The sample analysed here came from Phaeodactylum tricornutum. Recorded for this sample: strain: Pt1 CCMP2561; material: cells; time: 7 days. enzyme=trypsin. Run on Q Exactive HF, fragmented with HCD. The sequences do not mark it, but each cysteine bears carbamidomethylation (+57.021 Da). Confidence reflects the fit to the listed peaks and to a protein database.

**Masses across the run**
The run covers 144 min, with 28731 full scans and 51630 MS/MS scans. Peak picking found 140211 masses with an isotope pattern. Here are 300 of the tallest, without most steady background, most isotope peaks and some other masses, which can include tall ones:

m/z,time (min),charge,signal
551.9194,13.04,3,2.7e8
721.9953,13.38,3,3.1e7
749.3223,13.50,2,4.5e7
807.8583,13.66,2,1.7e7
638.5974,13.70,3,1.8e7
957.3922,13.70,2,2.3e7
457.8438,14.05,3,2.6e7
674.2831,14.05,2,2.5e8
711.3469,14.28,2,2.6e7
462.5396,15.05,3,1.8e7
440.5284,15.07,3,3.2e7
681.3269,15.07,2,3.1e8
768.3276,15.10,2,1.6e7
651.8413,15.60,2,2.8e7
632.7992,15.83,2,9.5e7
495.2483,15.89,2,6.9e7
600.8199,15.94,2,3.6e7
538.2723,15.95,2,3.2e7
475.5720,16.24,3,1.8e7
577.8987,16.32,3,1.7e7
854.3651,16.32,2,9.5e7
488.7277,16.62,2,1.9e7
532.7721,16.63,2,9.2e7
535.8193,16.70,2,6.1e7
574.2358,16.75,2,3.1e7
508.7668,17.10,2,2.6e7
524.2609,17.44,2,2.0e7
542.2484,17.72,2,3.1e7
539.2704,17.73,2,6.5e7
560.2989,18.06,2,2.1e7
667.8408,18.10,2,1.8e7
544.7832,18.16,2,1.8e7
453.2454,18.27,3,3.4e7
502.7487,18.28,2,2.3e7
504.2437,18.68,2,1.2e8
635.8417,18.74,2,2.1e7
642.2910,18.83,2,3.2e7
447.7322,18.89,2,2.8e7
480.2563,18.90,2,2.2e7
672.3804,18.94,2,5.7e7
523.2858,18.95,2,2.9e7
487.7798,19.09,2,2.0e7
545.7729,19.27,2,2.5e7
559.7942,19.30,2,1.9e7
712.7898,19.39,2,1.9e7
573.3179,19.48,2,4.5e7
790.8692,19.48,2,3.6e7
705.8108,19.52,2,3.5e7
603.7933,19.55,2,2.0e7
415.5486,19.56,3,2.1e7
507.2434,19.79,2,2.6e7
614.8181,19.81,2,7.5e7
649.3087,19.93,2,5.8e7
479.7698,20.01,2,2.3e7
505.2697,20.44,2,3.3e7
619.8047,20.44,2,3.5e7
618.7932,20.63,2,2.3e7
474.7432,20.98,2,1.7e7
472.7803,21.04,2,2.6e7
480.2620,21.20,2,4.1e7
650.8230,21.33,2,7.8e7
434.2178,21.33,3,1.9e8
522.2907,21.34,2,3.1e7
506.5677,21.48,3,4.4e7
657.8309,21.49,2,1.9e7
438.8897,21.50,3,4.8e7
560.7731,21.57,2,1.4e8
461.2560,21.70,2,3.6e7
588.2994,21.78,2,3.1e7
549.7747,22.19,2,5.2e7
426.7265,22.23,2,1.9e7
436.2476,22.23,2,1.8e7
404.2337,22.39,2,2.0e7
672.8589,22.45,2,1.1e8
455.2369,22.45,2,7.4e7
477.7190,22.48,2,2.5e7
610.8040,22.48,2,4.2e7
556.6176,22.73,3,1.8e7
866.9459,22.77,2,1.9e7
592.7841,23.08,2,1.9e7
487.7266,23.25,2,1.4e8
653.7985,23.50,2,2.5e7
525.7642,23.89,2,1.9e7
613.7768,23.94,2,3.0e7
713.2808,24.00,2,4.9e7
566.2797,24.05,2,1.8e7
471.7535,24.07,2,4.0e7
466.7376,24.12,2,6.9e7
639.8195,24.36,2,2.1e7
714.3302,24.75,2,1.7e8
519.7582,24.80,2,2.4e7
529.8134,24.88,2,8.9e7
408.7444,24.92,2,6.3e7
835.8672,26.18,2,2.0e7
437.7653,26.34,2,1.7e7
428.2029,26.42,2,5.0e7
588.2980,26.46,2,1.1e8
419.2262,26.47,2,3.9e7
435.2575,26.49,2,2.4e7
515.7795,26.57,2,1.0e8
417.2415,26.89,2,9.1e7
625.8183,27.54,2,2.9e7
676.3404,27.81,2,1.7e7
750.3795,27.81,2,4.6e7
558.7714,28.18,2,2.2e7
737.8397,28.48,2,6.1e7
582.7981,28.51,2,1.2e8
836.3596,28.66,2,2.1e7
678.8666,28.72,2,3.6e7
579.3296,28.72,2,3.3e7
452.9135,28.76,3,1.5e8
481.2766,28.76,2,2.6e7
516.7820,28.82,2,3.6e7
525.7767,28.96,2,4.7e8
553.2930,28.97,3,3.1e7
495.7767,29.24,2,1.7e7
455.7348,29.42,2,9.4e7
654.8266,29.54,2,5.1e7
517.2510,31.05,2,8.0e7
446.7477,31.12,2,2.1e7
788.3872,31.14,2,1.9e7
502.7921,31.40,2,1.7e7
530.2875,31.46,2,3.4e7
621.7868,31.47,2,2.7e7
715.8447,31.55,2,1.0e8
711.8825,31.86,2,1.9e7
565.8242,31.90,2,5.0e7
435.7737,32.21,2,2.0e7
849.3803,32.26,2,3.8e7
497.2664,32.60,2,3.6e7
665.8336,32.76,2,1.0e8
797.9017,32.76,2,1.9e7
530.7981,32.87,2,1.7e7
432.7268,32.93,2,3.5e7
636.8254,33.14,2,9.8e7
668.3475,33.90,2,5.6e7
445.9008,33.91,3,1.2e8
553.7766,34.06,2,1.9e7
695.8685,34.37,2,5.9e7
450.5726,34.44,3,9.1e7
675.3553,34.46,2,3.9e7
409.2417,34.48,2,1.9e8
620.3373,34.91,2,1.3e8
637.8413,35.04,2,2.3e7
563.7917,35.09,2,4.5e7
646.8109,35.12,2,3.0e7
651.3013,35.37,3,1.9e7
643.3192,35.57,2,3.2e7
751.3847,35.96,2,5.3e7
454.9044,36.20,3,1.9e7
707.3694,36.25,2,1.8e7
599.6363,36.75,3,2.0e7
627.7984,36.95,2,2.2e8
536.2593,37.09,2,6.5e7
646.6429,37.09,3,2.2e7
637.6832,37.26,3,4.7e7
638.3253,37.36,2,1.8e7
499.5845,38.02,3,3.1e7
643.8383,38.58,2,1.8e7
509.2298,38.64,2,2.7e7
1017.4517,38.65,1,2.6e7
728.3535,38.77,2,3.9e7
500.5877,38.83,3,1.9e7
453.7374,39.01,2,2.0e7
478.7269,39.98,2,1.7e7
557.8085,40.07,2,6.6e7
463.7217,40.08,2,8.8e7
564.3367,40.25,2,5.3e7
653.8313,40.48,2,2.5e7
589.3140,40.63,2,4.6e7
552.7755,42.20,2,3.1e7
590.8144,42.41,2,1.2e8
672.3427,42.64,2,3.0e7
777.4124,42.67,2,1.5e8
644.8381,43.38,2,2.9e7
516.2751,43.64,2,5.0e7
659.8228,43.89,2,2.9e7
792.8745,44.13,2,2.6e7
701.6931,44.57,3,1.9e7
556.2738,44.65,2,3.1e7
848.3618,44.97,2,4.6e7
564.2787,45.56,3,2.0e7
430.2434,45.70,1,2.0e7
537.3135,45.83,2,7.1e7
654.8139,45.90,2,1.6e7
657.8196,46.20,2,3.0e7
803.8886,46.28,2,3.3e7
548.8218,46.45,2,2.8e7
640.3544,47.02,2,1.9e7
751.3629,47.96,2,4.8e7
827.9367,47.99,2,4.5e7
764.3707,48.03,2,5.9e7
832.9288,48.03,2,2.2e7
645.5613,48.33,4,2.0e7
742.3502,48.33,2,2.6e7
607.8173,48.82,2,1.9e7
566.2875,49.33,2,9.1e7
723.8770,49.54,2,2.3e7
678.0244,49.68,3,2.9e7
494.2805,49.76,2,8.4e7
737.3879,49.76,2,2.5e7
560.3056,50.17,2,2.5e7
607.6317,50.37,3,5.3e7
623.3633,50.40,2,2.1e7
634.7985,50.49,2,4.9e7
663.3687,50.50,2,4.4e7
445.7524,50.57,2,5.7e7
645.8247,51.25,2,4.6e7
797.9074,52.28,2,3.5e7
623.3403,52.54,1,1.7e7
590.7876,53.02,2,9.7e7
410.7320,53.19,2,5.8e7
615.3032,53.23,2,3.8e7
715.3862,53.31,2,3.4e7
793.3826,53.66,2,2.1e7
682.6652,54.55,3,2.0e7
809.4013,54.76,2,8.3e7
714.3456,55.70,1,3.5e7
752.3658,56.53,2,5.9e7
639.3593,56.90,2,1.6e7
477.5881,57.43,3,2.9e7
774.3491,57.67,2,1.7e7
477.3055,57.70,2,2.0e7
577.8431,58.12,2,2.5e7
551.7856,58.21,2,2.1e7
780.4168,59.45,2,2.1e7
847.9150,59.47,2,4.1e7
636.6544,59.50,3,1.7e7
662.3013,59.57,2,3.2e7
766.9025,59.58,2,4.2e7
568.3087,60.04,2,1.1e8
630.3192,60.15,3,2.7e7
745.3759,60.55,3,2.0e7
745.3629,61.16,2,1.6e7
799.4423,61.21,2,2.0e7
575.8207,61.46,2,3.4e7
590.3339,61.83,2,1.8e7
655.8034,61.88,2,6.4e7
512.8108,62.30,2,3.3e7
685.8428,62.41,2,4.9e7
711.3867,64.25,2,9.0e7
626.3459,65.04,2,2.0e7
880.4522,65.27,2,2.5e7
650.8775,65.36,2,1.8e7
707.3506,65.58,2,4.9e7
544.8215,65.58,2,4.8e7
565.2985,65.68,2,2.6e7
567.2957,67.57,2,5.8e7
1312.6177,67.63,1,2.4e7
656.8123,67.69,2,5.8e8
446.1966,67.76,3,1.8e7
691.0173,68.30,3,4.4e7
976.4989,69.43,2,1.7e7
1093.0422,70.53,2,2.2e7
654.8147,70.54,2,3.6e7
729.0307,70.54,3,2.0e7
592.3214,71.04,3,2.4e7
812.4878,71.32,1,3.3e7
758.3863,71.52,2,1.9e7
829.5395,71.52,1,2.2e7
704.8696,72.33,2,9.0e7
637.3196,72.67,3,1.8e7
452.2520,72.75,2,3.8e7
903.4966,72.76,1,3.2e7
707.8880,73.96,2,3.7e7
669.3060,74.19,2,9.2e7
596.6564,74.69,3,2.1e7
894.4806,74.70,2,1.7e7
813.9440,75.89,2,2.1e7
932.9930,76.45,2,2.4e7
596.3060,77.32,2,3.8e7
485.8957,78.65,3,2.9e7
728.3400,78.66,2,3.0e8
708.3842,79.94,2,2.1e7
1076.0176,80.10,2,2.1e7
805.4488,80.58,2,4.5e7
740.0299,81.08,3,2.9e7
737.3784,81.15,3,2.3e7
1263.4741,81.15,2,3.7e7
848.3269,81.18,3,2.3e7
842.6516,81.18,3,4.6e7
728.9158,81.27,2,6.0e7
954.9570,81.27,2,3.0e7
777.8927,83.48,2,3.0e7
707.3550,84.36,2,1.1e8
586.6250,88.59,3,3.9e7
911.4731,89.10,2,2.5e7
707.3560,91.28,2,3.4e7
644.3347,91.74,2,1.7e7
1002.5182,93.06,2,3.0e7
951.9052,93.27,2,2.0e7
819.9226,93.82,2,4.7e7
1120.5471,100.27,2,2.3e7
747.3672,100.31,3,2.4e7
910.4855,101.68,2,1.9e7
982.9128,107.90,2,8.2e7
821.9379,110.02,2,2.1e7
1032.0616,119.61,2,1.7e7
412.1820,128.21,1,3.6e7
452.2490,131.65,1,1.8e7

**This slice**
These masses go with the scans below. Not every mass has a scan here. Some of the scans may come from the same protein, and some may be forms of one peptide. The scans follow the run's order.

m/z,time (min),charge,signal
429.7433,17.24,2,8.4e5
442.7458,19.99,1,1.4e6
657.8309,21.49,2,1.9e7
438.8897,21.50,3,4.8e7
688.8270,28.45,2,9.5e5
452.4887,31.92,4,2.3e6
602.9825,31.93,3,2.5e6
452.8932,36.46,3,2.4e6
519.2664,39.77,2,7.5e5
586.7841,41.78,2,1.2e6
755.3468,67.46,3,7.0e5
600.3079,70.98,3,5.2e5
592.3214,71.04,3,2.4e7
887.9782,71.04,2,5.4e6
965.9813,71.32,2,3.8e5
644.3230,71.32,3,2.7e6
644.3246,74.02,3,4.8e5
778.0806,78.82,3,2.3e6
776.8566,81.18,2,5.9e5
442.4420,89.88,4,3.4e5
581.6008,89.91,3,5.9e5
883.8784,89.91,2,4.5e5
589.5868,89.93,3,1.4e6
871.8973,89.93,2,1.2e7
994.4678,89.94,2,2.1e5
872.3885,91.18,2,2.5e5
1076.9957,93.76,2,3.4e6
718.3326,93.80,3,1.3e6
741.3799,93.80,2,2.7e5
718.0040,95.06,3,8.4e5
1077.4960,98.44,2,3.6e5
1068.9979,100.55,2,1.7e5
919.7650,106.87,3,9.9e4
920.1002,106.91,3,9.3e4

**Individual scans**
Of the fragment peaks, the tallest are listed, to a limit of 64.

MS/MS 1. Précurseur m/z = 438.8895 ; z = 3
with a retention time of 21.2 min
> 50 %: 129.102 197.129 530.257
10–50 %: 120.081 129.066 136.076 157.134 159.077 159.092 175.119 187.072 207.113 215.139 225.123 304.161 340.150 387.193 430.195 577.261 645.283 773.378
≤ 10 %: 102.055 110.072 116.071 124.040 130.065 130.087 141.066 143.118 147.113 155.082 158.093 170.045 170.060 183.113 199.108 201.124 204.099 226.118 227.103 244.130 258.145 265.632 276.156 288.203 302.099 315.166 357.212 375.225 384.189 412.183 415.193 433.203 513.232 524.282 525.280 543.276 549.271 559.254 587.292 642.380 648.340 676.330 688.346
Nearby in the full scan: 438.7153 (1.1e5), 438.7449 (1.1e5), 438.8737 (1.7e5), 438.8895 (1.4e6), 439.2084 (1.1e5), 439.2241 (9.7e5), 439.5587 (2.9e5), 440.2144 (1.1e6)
Match: ELDAIKDPEER (very high)
Peak assignments: 175.119 y1 | 304.161 y2 | 433.203 y3 | 530.257 y4 | 265.632 y4^2+ | 645.283 y5 | 773.378 y6 | 387.193 y6^2+ | 158.093 y1-NH3 | 415.193 y3-H2O | 513.232 y4-NH3 | 225.123 b2-H2O | 340.150 b3-H2O | 102.055 a1 | 215.139 a2 | 357.212 int IKD

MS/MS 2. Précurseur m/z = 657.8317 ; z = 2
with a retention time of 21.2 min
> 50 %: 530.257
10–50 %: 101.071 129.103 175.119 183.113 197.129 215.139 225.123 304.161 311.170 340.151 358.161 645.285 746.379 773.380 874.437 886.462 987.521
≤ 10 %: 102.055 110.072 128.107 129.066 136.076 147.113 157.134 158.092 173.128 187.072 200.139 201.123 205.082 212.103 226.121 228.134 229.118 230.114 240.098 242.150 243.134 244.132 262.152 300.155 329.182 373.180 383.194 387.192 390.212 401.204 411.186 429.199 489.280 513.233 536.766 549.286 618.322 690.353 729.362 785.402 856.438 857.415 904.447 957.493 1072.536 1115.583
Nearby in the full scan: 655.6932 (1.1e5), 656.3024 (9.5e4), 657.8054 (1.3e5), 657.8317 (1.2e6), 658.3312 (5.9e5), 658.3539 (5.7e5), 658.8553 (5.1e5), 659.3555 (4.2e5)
Same neutral mass as scan 1, in a different charge state and at about the same time. Recurring here: scan 1's y1, y2, y4, y5, y6 and y6^2+.
Match: ELDAIKDPEER (very high)
Peak assignments: 175.119 y1 | 304.161 y2 | 530.257 y4 | 645.285 y5 | 773.380 y6 | 387.192 y6^2+ | 886.462 y7 | 957.493 y8 | 1072.536 y9 | 536.766 y9^2+ | 243.134 b2 | 358.161 b3 | 429.199 b4 | 785.402 b7 | 158.092 y1-NH3 | 513.233 y4-NH3 | 225.123 b2-H2O | 340.151 b3-H2O | 411.186 b4-H2O | 102.055 a1 | 215.139 a2 | 401.204 a4 | 187.072 int DA | 229.118 int LD | 300.155 int LDA
Probably mixed in: VTQLQQEVQSR/2 at m/z 658.35, with 201.123 b2 | 262.152 y2 | 329.182 b3 | 390.212 y3 | 489.280 y4 | 618.322 y5 | 746.379 y6 | 874.437 y7 | 987.521 y8 | 1115.583 y9

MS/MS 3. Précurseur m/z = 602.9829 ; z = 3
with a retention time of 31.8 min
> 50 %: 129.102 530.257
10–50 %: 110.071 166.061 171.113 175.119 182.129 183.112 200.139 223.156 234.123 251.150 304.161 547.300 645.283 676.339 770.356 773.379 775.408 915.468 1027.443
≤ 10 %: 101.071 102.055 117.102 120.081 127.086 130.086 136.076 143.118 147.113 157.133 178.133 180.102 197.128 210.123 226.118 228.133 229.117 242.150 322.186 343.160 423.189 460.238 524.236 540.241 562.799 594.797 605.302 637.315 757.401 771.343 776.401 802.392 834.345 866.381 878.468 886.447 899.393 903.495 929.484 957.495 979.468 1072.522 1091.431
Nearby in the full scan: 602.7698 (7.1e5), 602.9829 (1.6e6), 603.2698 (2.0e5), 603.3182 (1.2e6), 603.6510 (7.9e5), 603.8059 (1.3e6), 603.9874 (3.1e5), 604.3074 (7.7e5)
Relative to scan 2, the neutral mass is about 492.28 Da heavier. Shared peaks include that scan's y1, y2, y4, y5, y6, y8 and y9.
Match: LHAK[Carbamyl]ELDAIKDPEER (high)
Peak assignments: 175.119 y1 | 304.161 y2 | 530.257 y4 | 645.283 y5 | 773.379 y6 | 957.495 y8 | 1072.522 y9 | 251.150 b2 | 322.186 b3 | 605.302 b5-NH3 | 223.156 a2 | 102.055 Imm-E | 110.071 Imm-H

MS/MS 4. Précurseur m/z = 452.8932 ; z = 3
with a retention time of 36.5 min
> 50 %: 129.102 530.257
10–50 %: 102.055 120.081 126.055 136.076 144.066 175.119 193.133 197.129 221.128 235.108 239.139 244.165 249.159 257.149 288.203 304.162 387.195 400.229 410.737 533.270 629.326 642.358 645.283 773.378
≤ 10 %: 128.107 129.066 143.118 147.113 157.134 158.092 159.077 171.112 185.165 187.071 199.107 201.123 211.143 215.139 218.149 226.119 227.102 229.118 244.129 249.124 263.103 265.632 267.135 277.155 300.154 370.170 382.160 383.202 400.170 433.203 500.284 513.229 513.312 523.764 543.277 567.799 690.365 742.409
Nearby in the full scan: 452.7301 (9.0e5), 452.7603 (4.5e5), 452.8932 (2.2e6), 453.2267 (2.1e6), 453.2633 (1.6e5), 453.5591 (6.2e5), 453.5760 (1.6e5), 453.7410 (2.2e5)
Compared with scan 2, the neutral mass is about 42.01 Da heavier. Recurring here: scan 2's y1, y2, y4, y5, y6 and y6^2+. Shifted by that mass: that scan's b3 to 400.170.
Match: [Acetyl]-ELDAIKDPEER (moderate)
Peak assignments: 175.119 y1 | 304.162 y2 | 433.203 y3 | 530.257 y4 | 265.632 y4^2+ | 645.283 y5 | 773.378 y6 | 387.195 y6^2+ | 400.170 b3 | 158.092 y1-NH3 | 513.229 y4-NH3 | 267.135 b2-H2O | 382.160 b3-H2O | 144.066 a1 | 257.149 a2 | 300.154 int LDA | 102.055 Imm-E

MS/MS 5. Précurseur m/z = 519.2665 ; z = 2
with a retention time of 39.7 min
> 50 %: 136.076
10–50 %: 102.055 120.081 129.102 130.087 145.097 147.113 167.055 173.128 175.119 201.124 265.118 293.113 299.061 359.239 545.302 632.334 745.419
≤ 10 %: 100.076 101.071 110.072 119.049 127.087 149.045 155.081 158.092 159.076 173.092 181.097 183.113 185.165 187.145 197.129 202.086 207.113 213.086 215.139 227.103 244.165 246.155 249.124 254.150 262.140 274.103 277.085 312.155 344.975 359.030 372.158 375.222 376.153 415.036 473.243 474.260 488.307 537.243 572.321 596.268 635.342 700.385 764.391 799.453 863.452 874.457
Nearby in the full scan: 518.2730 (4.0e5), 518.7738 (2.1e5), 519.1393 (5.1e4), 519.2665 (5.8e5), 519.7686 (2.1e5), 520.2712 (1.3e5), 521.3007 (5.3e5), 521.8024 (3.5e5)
Match: YELSADLAR (very high)
Peak assignments: 175.119 y1 | 246.155 y2 | 359.239 y3 | 545.302 y5 | 632.334 y6 | 745.419 y7 | 874.457 y8 | 293.113 b2 | 158.092 y1-NH3 | 265.118 a2 | 159.076 int SA | 173.128 int LS-CO | 183.113 int LS-H2O | 201.124 int LS | 274.103 int SAD | 102.055 Imm-E | 136.076 Imm-Y

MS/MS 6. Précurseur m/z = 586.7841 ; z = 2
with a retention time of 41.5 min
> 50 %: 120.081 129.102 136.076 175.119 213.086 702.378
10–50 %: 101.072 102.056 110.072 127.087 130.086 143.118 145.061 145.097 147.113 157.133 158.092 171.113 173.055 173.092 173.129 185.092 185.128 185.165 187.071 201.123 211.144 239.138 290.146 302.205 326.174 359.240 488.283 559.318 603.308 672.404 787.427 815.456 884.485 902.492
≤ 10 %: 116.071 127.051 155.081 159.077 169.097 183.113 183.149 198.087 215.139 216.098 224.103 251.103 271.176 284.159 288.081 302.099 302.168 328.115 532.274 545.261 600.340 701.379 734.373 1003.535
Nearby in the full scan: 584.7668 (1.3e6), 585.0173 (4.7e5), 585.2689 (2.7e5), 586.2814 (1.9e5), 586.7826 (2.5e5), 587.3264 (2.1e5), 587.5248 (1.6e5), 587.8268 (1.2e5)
Match: DGDPDLAEAIR via the M+1 peak (very high)
Peak assignments: 175.119 y1 | 359.240 y3 | 488.283 y4 | 559.318 y5 | 672.404 y6 | 787.427 y7 | 884.485 y8 | 173.055 b2 | 288.081 b3 | 158.092 y1-NH3 | 271.176 y2-NH3 | 145.061 a2 | 326.174 int PDL | 328.115 int DPD | 102.056 Imm-E

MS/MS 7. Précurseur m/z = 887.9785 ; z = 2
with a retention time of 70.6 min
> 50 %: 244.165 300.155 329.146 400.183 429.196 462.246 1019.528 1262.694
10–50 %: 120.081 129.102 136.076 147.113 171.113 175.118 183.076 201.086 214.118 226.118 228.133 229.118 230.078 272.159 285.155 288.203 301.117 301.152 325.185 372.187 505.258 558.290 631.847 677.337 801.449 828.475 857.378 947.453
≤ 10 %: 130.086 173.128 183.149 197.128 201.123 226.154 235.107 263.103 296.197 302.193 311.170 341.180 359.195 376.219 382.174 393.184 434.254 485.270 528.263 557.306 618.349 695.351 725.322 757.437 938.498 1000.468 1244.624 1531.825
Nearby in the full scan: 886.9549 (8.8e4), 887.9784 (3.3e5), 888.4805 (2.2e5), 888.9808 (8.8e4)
Match: DGGVAIPQVHPVVFDPK (very high)
Peak assignments: 147.113 y1 | 244.165 y2 | 359.195 y3 | 801.449 y7 | 938.498 y8 | 1262.694 y11 | 631.847 y11^2+ | 230.078 b3 | 329.146 b4 | 400.183 b5 | 129.102 y1-H2O | 130.086 y1-NH3 | 226.154 y2-H2O | 341.180 y3-H2O | 382.174 b5-H2O | 301.152 a4 | 372.187 a5 | 214.118 int GGV | 228.133 int GVA | 285.155 int GGVA | 296.197 int PVV | 325.185 int PQV | 462.246 int PQVH | 558.290 int PVVFD | 120.081 Imm-F

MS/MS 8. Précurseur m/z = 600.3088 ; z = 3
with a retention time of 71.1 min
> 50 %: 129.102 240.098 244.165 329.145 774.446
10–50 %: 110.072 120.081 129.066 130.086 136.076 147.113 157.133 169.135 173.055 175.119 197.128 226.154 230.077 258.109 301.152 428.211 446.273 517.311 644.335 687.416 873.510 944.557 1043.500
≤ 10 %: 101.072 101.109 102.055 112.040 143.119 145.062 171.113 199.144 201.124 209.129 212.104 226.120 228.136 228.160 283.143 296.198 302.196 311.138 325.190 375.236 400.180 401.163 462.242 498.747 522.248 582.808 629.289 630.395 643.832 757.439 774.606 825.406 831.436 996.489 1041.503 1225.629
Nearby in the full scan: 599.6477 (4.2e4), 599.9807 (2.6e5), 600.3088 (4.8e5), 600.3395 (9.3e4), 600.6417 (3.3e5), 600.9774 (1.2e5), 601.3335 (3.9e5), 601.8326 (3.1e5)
Compared with scan 7, this peptide measures about 23.96 Da heavier. Shared peaks include scan 7's b3, b4, b5, y1 and y2. Shifted by that mass, divided by the ion's charge: that scan's y7 to 825.406, y11^2+ to 643.832.
Match: DGGVAIPQVHPVVFDPK plus an aluminium ion in place of three protons (+23.958 Da), site not determined (high)
Peak assignments: 147.113 y1 | 244.165 y2 | 629.289 y5 | 825.406 y7 | 643.832 y11^2+ | 173.055 b2 | 230.077 b3 | 329.145 b4 | 400.180 b5 | 129.102 y1-H2O | 130.086 y1-NH3 | 226.154 y2-H2O | 311.138 b4-H2O | 145.062 a2 | 301.152 a4 | 228.136 int GVA | 296.198 int PVV | 462.242 int PQVH | 101.072 Imm-Q | 101.109 Imm-K | 110.072 Imm-H | 120.081 Imm-F | 644.335 y11^2+ iso1

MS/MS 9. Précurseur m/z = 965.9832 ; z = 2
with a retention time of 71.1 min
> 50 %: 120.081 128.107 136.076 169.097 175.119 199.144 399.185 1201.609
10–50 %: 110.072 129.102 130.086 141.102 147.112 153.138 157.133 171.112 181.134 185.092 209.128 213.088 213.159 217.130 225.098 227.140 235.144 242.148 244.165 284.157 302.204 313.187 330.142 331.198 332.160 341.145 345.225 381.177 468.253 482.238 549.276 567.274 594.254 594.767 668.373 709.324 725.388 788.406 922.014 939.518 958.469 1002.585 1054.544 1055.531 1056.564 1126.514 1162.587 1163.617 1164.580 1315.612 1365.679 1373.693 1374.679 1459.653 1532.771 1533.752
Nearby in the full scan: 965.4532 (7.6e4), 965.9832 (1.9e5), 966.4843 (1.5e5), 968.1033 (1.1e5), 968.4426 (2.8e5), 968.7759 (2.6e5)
Match: [Acetyl]-LAGDPAYFDTLGTVHSPK (high)
Peak assignments: 147.112 y1 | 244.165 y2 | 331.198 y3 | 468.253 y4 | 668.373 y6 | 725.388 y7 | 939.518 y9 | 1054.544 y10 | 1201.609 y11 | 1532.771 y14 | 227.140 b2 | 284.157 b3 | 399.185 b4 | 567.274 b6 | 129.102 y1-H2O | 130.086 y1-NH3 | 313.187 y3-H2O | 209.128 b2-H2O | 381.177 b4-H2O | 549.276 b6-H2O | 128.107 a1 | 199.144 a2 | 141.102 int PA-CO | 169.097 int PA | 171.112 int LG | 185.092 int SP | 213.088 int DP | 225.098 int HS | 332.160 int PAY | 341.145 int AGDP | 594.254 int PAYFD | 110.072 Imm-H | 120.081 Imm-F | 136.076 Imm-Y

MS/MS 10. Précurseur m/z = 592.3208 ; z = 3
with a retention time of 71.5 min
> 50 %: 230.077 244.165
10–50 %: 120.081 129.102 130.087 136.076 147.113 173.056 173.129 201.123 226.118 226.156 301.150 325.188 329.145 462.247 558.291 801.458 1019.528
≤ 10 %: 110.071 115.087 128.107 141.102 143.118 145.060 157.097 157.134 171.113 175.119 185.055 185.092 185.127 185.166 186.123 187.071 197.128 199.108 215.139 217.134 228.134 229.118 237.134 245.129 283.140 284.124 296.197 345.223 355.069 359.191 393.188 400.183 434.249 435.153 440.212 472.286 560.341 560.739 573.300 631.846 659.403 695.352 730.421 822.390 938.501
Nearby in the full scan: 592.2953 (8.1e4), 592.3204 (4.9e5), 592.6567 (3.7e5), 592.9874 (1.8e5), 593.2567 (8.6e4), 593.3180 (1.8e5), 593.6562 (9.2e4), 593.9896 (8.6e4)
The same neutral mass as scan 7, at another charge. The peaks in common include scan 7's b4, b5, y1, y2, y3, y7, y8 and y11^2+.
Match: DGGVAIPQVHPVVFDPK (very high)
Peak assignments: 147.113 y1 | 244.165 y2 | 359.191 y3 | 801.458 y7 | 938.501 y8 | 631.846 y11^2+ | 173.056 b2 | 230.077 b3 | 329.145 b4 | 400.183 b5 | 129.102 y1-H2O | 130.087 y1-NH3 | 226.156 y2-H2O | 145.060 a2 | 301.150 a4 | 143.118 int VA-CO | 157.097 int GV | 157.134 int AI-CO | 171.113 int VA | 185.127 int AI | 197.128 int PV | 226.118 int PQ | 228.134 int QV | 237.134 int VH | 296.197 int PVV | 325.188 int PQV | 462.247 int PQVH | 558.291 int PVVFD | 110.071 Imm-H | 120.081 Imm-F

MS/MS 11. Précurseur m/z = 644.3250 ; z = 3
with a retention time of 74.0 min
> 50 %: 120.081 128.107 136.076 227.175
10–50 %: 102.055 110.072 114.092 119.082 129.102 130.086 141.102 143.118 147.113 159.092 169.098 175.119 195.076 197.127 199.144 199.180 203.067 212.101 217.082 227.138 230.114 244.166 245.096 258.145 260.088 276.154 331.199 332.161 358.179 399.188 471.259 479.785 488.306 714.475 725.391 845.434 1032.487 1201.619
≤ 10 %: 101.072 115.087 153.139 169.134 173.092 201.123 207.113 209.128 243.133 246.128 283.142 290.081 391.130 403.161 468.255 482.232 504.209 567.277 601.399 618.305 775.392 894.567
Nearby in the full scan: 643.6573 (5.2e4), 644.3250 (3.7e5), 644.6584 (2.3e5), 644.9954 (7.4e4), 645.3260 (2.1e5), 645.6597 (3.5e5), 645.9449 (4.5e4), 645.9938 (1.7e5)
The same neutral mass as scan 9, at another charge, but 3 min later. Recurring here: that scan's b4, b6, y1, y2, y3, y4, y7 and y11.
Match: [Acetyl]-LAGDPAYFDTLGTVHSPK (high)
Peak assignments: 147.113 y1 | 244.166 y2 | 331.199 y3 | 468.255 y4 | 725.391 y7 | 1201.619 y11 | 227.138 b2 | 399.188 b4 | 567.277 b6 | 129.102 y1-H2O | 130.086 y1-NH3 | 209.128 b2-H2O | 128.107 a1 | 199.144 a2 | 141.102 int PA-CO | 169.098 int PA | 201.123 int TV | 217.082 int DT | 258.145 int GTV | 332.161 int PAY | 110.072 Imm-H | 120.081 Imm-F | 136.076 Imm-Y

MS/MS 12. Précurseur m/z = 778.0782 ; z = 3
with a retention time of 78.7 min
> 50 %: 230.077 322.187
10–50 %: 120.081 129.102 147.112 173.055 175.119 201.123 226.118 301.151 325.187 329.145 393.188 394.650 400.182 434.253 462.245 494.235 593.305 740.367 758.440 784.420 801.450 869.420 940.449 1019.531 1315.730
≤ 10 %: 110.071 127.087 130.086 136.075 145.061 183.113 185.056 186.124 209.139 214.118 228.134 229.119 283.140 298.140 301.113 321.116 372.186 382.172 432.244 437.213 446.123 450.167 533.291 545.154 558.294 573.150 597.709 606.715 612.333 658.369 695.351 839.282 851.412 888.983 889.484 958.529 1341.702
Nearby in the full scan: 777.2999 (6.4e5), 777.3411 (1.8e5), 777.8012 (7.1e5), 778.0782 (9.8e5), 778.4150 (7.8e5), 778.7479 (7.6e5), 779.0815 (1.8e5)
Match: no reliable match

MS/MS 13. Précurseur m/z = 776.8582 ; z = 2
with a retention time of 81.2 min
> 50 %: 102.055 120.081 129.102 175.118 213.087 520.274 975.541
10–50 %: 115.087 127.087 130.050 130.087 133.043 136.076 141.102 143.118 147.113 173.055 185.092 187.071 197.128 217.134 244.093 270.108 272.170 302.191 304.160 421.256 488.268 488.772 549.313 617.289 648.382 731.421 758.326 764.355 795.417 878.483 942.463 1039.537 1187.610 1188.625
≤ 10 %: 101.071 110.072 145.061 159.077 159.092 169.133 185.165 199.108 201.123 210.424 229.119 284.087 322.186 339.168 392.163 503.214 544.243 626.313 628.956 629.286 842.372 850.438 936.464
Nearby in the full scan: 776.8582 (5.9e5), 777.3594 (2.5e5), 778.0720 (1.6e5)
Match: DGEPDPFM[Oxidation]VQFVR (very high)
Peak assignments: 175.118 y1 | 421.256 y3 | 549.313 y4 | 648.382 y5 | 795.417 y6 | 1039.537 y8 | 520.274 y8^2+ | 626.313 y10^2+ | 173.055 b2 | 731.421 y6-CH4SO | 878.483 y7-CH4SO | 975.541 y8-CH4SO | 284.087 b3-H2O | 145.061 a2 | 392.163 int PFM[Oxidation] | 101.071 Imm-Q | 102.055 Imm-E | 120.081 Imm-F

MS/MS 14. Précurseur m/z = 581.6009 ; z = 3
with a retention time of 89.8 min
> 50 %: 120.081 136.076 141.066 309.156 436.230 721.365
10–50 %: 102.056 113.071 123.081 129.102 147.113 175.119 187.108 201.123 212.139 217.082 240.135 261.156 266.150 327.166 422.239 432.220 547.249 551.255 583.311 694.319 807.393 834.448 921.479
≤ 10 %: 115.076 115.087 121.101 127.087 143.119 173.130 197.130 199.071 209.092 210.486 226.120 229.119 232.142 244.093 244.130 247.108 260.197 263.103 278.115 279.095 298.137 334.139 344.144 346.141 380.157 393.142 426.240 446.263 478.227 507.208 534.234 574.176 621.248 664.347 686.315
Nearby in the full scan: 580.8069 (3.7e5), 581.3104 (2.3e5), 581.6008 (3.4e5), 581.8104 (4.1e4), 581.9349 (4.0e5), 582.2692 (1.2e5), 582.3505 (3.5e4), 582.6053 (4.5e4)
Match: GGYDLDVSELFDGNNK (very high)
Peak assignments: 147.113 y1 | 261.156 y2 | 432.220 y4 | 547.249 y5 | 694.319 y6 | 807.393 y7 | 278.115 b3 | 393.142 b4 | 621.248 b6 | 129.102 y1-H2O | 244.130 y2-NH3 | 344.144 int DLD | 507.208 int YDLD | 102.056 Imm-E | 120.081 Imm-F | 136.076 Imm-Y

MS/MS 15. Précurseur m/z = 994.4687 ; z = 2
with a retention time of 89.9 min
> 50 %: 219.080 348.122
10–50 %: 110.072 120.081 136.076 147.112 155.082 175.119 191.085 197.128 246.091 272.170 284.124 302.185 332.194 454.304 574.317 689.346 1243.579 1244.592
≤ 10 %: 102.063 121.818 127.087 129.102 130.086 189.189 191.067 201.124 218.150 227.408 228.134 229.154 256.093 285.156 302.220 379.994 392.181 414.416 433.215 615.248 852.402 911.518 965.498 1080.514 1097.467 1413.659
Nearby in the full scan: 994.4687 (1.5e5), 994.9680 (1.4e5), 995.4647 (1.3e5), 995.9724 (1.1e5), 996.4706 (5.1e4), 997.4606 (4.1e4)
Match: M[Oxidation]AEINGIYDLYDLENAK (very high)
Peak assignments: 147.112 y1 | 218.150 y2 | 332.194 y3 | 574.317 y5 | 689.346 y6 | 852.402 y7 | 965.498 y8 | 1080.514 y9 | 1243.579 y10 | 219.080 b2 | 348.122 b3 | 129.102 y1-H2O | 130.086 y1-NH3 | 201.124 y2-NH3 | 155.082 b2-CH4SO | 284.124 b3-CH4SO | 615.248 b6-NH3 | 191.085 a2 | 228.134 int IN | 285.156 int ING | 392.181 int IYD | 136.076 Imm-Y | 1244.592 y10 iso1

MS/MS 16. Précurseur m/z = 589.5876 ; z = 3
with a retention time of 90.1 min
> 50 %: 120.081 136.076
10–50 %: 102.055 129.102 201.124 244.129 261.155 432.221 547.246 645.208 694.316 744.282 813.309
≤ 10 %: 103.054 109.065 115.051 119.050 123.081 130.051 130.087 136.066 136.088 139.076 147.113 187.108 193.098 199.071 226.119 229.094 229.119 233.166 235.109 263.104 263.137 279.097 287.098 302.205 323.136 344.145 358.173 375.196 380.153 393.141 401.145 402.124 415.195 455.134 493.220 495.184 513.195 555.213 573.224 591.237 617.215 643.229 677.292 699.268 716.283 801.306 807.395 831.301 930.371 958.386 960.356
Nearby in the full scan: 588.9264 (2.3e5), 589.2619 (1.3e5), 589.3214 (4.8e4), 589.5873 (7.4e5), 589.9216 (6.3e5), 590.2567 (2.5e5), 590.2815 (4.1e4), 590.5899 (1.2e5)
Against scan 14, this peptide measures about 23.96 Da heavier. The peaks in common include that scan's b4, y1, y2, y4, y5, y6 and y7. Moved by the same mass: that scan's b6 to 645.208.
Match: GGYDLDVSELFDGNNK + an aluminium ion in place of three protons (+23.958 Da) (site open) (high)
Peak assignments: 147.113 y1 | 261.155 y2 | 375.196 y3 | 432.221 y4 | 547.246 y5 | 694.316 y6 | 807.395 y7 | 115.051 b2 | 393.141 b4 | 645.208 b6 | 744.282 b7 | 831.301 b8 | 960.356 b9 | 129.102 y1-H2O | 130.087 y1-NH3 | 244.129 y2-NH3 | 358.173 y3-NH3 | 415.195 y4-NH3 | 677.292 y6-NH3 | 813.309 b8-H2O | 617.215 a6 | 716.283 a7 | 187.108 int VS | 201.124 int DL-CO | 229.094 int NN | 229.119 int DL | 235.109 int FD-CO | 263.104 int FD | 279.097 int YD | 287.098 int DGN | 455.134 int D[Cation:Al]VSE | 102.055 Imm-E | 120.081 Imm-F | 136.076 Imm-Y

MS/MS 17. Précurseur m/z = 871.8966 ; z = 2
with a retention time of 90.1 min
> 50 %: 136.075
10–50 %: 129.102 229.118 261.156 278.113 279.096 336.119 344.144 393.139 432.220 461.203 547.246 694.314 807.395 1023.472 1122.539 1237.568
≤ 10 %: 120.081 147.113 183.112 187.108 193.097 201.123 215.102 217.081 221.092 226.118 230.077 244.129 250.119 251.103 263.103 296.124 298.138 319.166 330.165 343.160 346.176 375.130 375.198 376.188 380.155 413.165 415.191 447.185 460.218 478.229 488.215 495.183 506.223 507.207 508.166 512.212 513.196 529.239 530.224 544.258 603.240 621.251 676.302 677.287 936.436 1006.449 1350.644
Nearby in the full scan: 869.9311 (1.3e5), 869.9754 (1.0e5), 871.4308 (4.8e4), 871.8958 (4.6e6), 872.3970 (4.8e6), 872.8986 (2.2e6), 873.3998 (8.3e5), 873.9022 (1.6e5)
The same neutral mass as scan 14, at another charge and at about the same time. The peaks in common include scan 14's b4, b6, y1, y2, y4, y5, y6 and y7.
Match: GGYDLDVSELFDGNNK (very high)
Peak assignments: 147.113 y1 | 261.156 y2 | 375.198 y3 | 432.220 y4 | 547.246 y5 | 694.314 y6 | 807.395 y7 | 936.436 y8 | 1023.472 y9 | 1122.539 y10 | 1237.568 y11 | 1350.644 y12 | 278.113 b3 | 393.139 b4 | 506.223 b5 | 621.251 b6 | 129.102 y1-H2O | 244.129 y2-NH3 | 415.191 y4-NH3 | 529.239 y5-H2O | 530.224 y5-NH3 | 676.302 y6-H2O | 677.287 y6-NH3 | 1006.449 y9-NH3 | 375.130 b4-H2O | 488.215 b5-H2O | 603.240 b6-H2O | 250.119 a3 | 478.229 a5 | 187.108 int VS | 193.097 int GY-CO | 201.123 int DL-CO | 215.102 int DV | 217.081 int SE | 221.092 int GY | 229.118 int DL | 251.103 int YD-CO | 263.103 int FD | 279.096 int YD | 330.165 int SEL | 336.119 int GYD | 344.144 int DLD | 376.188 int LFD | 507.207 int YDLD | 120.081 Imm-F | 136.075 Imm-Y

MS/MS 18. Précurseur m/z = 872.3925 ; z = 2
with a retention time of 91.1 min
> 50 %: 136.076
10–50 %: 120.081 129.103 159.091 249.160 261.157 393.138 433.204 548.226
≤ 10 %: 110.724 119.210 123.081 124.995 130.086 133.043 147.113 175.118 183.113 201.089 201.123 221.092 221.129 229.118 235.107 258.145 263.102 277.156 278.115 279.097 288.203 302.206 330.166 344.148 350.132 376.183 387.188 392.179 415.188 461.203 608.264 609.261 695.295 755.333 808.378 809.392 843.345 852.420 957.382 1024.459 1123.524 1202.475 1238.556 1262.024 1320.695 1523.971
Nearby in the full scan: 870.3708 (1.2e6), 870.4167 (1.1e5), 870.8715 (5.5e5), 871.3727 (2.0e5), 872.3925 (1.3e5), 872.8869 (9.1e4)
Relative to scan 14, the neutral mass is about 0.99 Da heavier. Shared peaks include scan 14's b3, b4, y1 and y2. Moved by the same mass: scan 14's y4 to 433.204, y5 to 548.226, y6 to 695.295, y7 to 808.378.
Match: GGYDLDVSELFDGN[Deamidated]NK (high)
Peak assignments: 147.113 y1 | 261.157 y2 | 376.183 y3 | 433.204 y4 | 548.226 y5 | 695.295 y6 | 808.378 y7 | 1024.459 y9 | 1123.524 y10 | 1238.556 y11 | 278.115 b3 | 393.138 b4 | 129.103 y1-H2O | 130.086 y1-NH3 | 201.123 int DL-CO | 221.092 int GY | 229.118 int DL | 235.107 int FD-CO | 263.102 int FD | 279.097 int YD | 330.166 int SEL | 344.148 int DLD | 392.179 int YDL | 120.081 Imm-F | 136.076 Imm-Y

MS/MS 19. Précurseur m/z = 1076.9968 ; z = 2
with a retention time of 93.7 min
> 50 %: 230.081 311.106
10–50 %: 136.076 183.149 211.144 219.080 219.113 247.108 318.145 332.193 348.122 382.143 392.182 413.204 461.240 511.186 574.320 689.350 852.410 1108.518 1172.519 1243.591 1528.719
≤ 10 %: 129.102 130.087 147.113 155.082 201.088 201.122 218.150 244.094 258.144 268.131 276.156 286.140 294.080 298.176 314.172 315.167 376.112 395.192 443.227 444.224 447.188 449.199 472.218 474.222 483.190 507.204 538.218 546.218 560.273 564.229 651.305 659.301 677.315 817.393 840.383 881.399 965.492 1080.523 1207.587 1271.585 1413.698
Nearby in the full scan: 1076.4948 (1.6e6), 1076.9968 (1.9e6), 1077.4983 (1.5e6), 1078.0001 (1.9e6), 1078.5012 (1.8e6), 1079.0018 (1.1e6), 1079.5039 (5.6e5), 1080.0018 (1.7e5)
Match: YM[Oxidation]AEIN[Deamidated]GIYDLYDLENAK via the M+1 peak (high)
Peak assignments: 147.113 y1 | 218.150 y2 | 332.193 y3 | 461.240 y4 | 574.320 y5 | 689.350 y6 | 852.410 y7 | 965.492 y8 | 1080.523 y9 | 1243.591 y10 | 1413.698 y12 | 1528.719 y13 | 311.106 b2 | 382.143 b3 | 511.186 b4 | 129.102 y1-H2O | 130.087 y1-NH3 | 201.122 y2-NH3 | 315.167 y3-NH3 | 443.227 y4-H2O | 247.108 b2-CH4SO | 318.145 b3-CH4SO | 447.188 b4-CH4SO | 560.273 b5-CH4SO | 483.190 a4 | 201.088 int AE | 219.080 int M[Oxidation]A | 244.094 int EN | 286.140 int IN[Deamidated]G | 314.172 int AEI | 348.122 int M[Oxidation]AE | 392.182 int IYD | 136.076 Imm-Y

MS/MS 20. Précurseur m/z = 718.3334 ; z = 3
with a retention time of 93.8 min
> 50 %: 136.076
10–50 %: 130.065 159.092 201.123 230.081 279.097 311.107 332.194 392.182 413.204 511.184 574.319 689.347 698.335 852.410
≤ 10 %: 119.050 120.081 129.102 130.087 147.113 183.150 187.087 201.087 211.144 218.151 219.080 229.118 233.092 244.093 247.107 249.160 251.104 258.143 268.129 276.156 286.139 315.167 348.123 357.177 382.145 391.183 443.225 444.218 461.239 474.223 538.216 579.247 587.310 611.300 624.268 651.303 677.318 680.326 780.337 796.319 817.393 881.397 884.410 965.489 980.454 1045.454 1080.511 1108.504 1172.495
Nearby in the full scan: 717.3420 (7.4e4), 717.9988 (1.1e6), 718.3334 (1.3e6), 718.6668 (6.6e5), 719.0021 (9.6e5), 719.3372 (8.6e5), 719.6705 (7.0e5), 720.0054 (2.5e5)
Match: YM[Oxidation]AEIN[Deamidated]GIYDLYDLENAK via the M+1 peak (high)
Peak assignments: 147.113 y1 | 218.151 y2 | 332.194 y3 | 461.239 y4 | 574.319 y5 | 689.347 y6 | 852.410 y7 | 965.489 y8 | 1080.511 y9 | 311.107 b2 | 382.145 b3 | 511.184 b4 | 624.268 b5 | 796.319 b7 | 129.102 y1-H2O | 130.087 y1-NH3 | 201.123 y2-NH3 | 315.167 y3-NH3 | 443.225 y4-H2O | 698.335 y12-H2O^2+ | 247.107 b2-CH4SO | 201.087 int AE | 219.080 int M[Oxidation]A | 229.118 int IN[Deamidated] | 244.093 int EN | 251.104 int YD-CO | 279.097 int YD | 286.139 int IN[Deamidated]G | 348.123 int M[Oxidation]AE | 357.177 int LEN | 392.182 int IYD | 136.076 Imm-Y

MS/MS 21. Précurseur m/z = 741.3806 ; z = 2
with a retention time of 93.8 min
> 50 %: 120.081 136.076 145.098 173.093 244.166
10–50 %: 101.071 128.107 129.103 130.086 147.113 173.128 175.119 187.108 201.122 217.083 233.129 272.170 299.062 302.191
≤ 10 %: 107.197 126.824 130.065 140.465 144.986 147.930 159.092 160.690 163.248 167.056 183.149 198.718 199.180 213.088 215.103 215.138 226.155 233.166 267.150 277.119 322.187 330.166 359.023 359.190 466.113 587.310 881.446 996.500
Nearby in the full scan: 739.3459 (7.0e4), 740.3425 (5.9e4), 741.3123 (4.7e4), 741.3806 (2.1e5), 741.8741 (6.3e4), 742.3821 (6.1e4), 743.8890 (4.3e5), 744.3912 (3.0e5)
Match: TAVSELFFEVDPK (very high)
Peak assignments: 147.113 y1 | 244.166 y2 | 587.310 y5 | 881.446 y7 | 173.093 b2 | 359.190 b4 | 129.103 y1-H2O | 130.086 y1-NH3 | 226.155 y2-H2O | 145.098 a2 | 187.108 int VS | 213.088 int DP | 215.103 int VD | 217.083 int SE | 277.119 int FE | 330.166 int SEL | 120.081 Imm-F

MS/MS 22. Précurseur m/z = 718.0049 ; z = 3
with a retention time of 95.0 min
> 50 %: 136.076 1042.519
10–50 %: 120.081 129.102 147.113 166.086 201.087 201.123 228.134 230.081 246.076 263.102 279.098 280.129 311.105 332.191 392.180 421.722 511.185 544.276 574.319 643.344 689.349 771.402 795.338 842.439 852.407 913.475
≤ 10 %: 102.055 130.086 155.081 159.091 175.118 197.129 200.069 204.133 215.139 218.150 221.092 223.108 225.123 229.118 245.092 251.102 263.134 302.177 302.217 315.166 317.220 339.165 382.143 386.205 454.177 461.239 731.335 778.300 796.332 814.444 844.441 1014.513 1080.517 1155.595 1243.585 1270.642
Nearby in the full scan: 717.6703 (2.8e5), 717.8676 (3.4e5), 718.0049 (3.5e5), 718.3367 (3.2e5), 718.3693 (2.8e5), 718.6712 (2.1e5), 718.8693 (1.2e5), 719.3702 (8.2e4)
Match: YM[Oxidation]AEINGIYDLYDLENAK via the M+1 peak (very high)
Peak assignments: 147.113 y1 | 218.150 y2 | 332.191 y3 | 461.239 y4 | 574.319 y5 | 689.349 y6 | 852.407 y7 | 1080.517 y9 | 1243.585 y10 | 311.105 b2 | 382.143 b3 | 511.185 b4 | 795.338 b7 | 129.102 y1-H2O | 130.086 y1-NH3 | 201.123 y2-NH3 | 315.166 y3-NH3 | 731.335 b7-CH4SO | 778.300 b7-NH3 | 392.180 int IYD | 102.055 Imm-E | 136.076 Imm-Y

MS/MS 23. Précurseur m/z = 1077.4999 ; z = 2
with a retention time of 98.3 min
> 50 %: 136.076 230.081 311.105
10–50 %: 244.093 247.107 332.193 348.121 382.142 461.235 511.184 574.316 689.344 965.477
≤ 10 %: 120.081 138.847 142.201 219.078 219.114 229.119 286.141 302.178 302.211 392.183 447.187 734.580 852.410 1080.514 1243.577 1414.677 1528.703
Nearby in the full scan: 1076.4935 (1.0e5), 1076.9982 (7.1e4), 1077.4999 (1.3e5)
Match: YM[Oxidation]AEIN[Deamidated]GIYDLYDLENAK via the M+2 peak (high)
Peak assignments: 332.193 y3 | 461.235 y4 | 574.316 y5 | 689.344 y6 | 852.410 y7 | 965.477 y8 | 1080.514 y9 | 1243.577 y10 | 1528.703 y13 | 311.105 b2 | 382.142 b3 | 511.184 b4 | 247.107 b2-CH4SO | 447.187 b4-CH4SO | 219.078 int M[Oxidation]A | 229.119 int IN[Deamidated] | 244.093 int EN | 286.141 int IN[Deamidated]G | 348.121 int M[Oxidation]AE | 392.183 int IYD | 136.076 Imm-Y

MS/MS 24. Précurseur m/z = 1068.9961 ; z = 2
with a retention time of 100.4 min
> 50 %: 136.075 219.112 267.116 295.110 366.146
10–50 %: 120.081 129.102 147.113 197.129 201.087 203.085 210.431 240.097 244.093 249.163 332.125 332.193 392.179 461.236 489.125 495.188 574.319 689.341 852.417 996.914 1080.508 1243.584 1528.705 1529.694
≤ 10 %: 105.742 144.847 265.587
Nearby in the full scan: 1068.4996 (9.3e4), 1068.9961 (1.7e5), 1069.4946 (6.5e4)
Match: YMAEIN[Deamidated]GIYDLYDLENAK via the M+1 peak (high)
Peak assignments: 147.113 y1 | 332.193 y3 | 461.236 y4 | 574.319 y5 | 689.341 y6 | 852.417 y7 | 1080.508 y9 | 1243.584 y10 | 1528.705 y13 | 295.110 b2 | 366.146 b3 | 495.188 b4 | 129.102 y1-H2O | 267.116 a2 | 201.087 int AE | 203.085 int MA | 244.093 int EN | 332.125 int MAE | 392.179 int IYD | 136.075 Imm-Y

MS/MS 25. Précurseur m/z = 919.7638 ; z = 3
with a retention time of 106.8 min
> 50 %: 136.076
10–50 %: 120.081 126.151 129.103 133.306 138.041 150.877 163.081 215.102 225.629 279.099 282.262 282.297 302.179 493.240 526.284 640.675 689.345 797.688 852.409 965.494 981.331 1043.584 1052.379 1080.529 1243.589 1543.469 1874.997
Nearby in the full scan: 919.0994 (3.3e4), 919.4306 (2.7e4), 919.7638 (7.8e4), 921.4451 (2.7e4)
Match: VDFDKYM[Oxidation]AEIN[Deamidated]GIYDLYDLENAK via the M+1 peak (low) or VDFDKYM[Oxidation]AEINGIYDLYDLENAK via the M+2 peak (very low)
Peak assignments for the leading candidate: 689.345 y6 | 852.409 y7 | 965.494 y8 | 1080.529 y9 | 1243.589 y10 | 215.102 b2 | 129.103 y1-H2O | 279.099 int YD | 120.081 Imm-F | 136.076 Imm-Y

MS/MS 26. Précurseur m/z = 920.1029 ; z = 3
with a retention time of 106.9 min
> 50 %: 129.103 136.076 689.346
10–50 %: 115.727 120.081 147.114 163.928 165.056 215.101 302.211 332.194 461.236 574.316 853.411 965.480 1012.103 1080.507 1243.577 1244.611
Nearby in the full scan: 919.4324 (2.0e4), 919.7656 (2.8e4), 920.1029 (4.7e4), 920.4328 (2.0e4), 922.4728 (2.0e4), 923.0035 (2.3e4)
Match: VDFDKYM[Oxidation]AEINGIYDLYDLENAK via the M+3 peak (moderate) or VDFDKYM[Oxidation]AEIN[Deamidated]GIYDLYDLENAK via the M+2 peak (very low)
Peak assignments for the leading candidate: 147.114 y1 | 332.194 y3 | 461.236 y4 | 574.316 y5 | 689.346 y6 | 965.480 y8 | 1080.507 y9 | 1243.577 y10 | 215.101 b2 | 129.103 y1-H2O | 120.081 Imm-F | 136.076 Imm-Y

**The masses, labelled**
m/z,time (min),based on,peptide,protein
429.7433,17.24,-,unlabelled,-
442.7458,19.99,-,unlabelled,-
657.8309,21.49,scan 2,ELDAIKDPEER,ptca2
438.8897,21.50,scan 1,ELDAIKDPEER,ptca2
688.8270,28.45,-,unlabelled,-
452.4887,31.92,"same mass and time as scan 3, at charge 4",LHAK[Carbamyl]ELDAIKDPEER,ptca2
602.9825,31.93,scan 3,LHAK[Carbamyl]ELDAIKDPEER,ptca2
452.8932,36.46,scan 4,[Acetyl]-ELDAIKDPEER (uncertain),"ptca2, if the peptide is right"
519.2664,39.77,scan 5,YELSADLAR,SET domain-containing protein (A0A8J9SD01)
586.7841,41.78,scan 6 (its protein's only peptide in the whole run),DGDPDLAEAIR via the M+1 peak,Uncharacterized protein (B7GA70) (rests on one peptide)
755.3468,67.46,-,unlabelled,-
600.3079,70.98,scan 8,DGGVAIPQVHPVVFDPK with an aluminium ion in place of three protons (+23.958 Da); the site is not settled,ptca2
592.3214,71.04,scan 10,DGGVAIPQVHPVVFDPK,ptca2
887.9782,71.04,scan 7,DGGVAIPQVHPVVFDPK,ptca2
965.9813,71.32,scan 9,[Acetyl]-LAGDPAYFDTLGTVHSPK,ptca2
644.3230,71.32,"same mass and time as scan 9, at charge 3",[Acetyl]-LAGDPAYFDTLGTVHSPK,ptca2
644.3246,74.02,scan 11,[Acetyl]-LAGDPAYFDTLGTVHSPK,ptca2
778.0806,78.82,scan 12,unlabelled,-
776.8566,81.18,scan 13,DGEPDPFM[Oxidation]VQFVR,SET domain-containing protein (A0A8J9SD01)
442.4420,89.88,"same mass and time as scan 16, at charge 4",GGYDLDVSELFDGNNK + an aluminium ion in place of three protons (+23.958 Da) (site open),ptca2
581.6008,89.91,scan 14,GGYDLDVSELFDGNNK,ptca2
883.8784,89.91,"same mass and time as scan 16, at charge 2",GGYDLDVSELFDGNNK + an aluminium ion in place of three protons (+23.958 Da) (site open),ptca2
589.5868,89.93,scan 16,GGYDLDVSELFDGNNK with an aluminium ion in place of three protons (+23.958 Da); the site is not settled,ptca2
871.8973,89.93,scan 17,GGYDLDVSELFDGNNK,ptca2
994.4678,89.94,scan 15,M[Oxidation]AEINGIYDLYDLENAK,ptca2
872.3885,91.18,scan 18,GGYDLDVSELFDGN[Deamidated]NK,ptca2
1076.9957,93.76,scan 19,YM[Oxidation]AEIN[Deamidated]GIYDLYDLENAK via the M+1 peak,ptca2
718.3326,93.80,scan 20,YM[Oxidation]AEIN[Deamidated]GIYDLYDLENAK via the M+1 peak,ptca2
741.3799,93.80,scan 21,TAVSELFFEVDPK,SET domain-containing protein (A0A8J9SD01)
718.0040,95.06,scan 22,YM[Oxidation]AEINGIYDLYDLENAK via the M+1 peak,ptca2
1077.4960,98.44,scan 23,YM[Oxidation]AEIN[Deamidated]GIYDLYDLENAK via the M+2 peak,ptca2
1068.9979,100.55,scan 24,YMAEIN[Deamidated]GIYDLYDLENAK via the M+1 peak,ptca2
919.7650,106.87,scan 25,VDFDKYM[Oxidation]AEIN[Deamidated]GIYDLYDLENAK via the M+1 peak (uncertain),ptca2
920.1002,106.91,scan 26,VDFDKYM[Oxidation]AEINGIYDLYDLENAK via the M+3 peak (uncertain),ptca2

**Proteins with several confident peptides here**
- Scans 1, 2, 3, 7, 8, 9, 10, 11, 14, 15, 16, 17, 18, 19, 20, 22, 23, 24, 25 and 26: 8 peptides of Carbonic anhydrase (ptca2, Q5W8G5). These scans cover residues 45-60, 66-83, 177-191, 223-239 and 248-270 of its 273 residues. Scan 4 may belong here too.
- Scans 5, 13 and 21: 3 peptides of SET domain-containing protein (PTTT1_LOCUS1193, A0A8J9SD01). These scans cover residues 107-115, 339-351 and 387-399 of its 531 residues.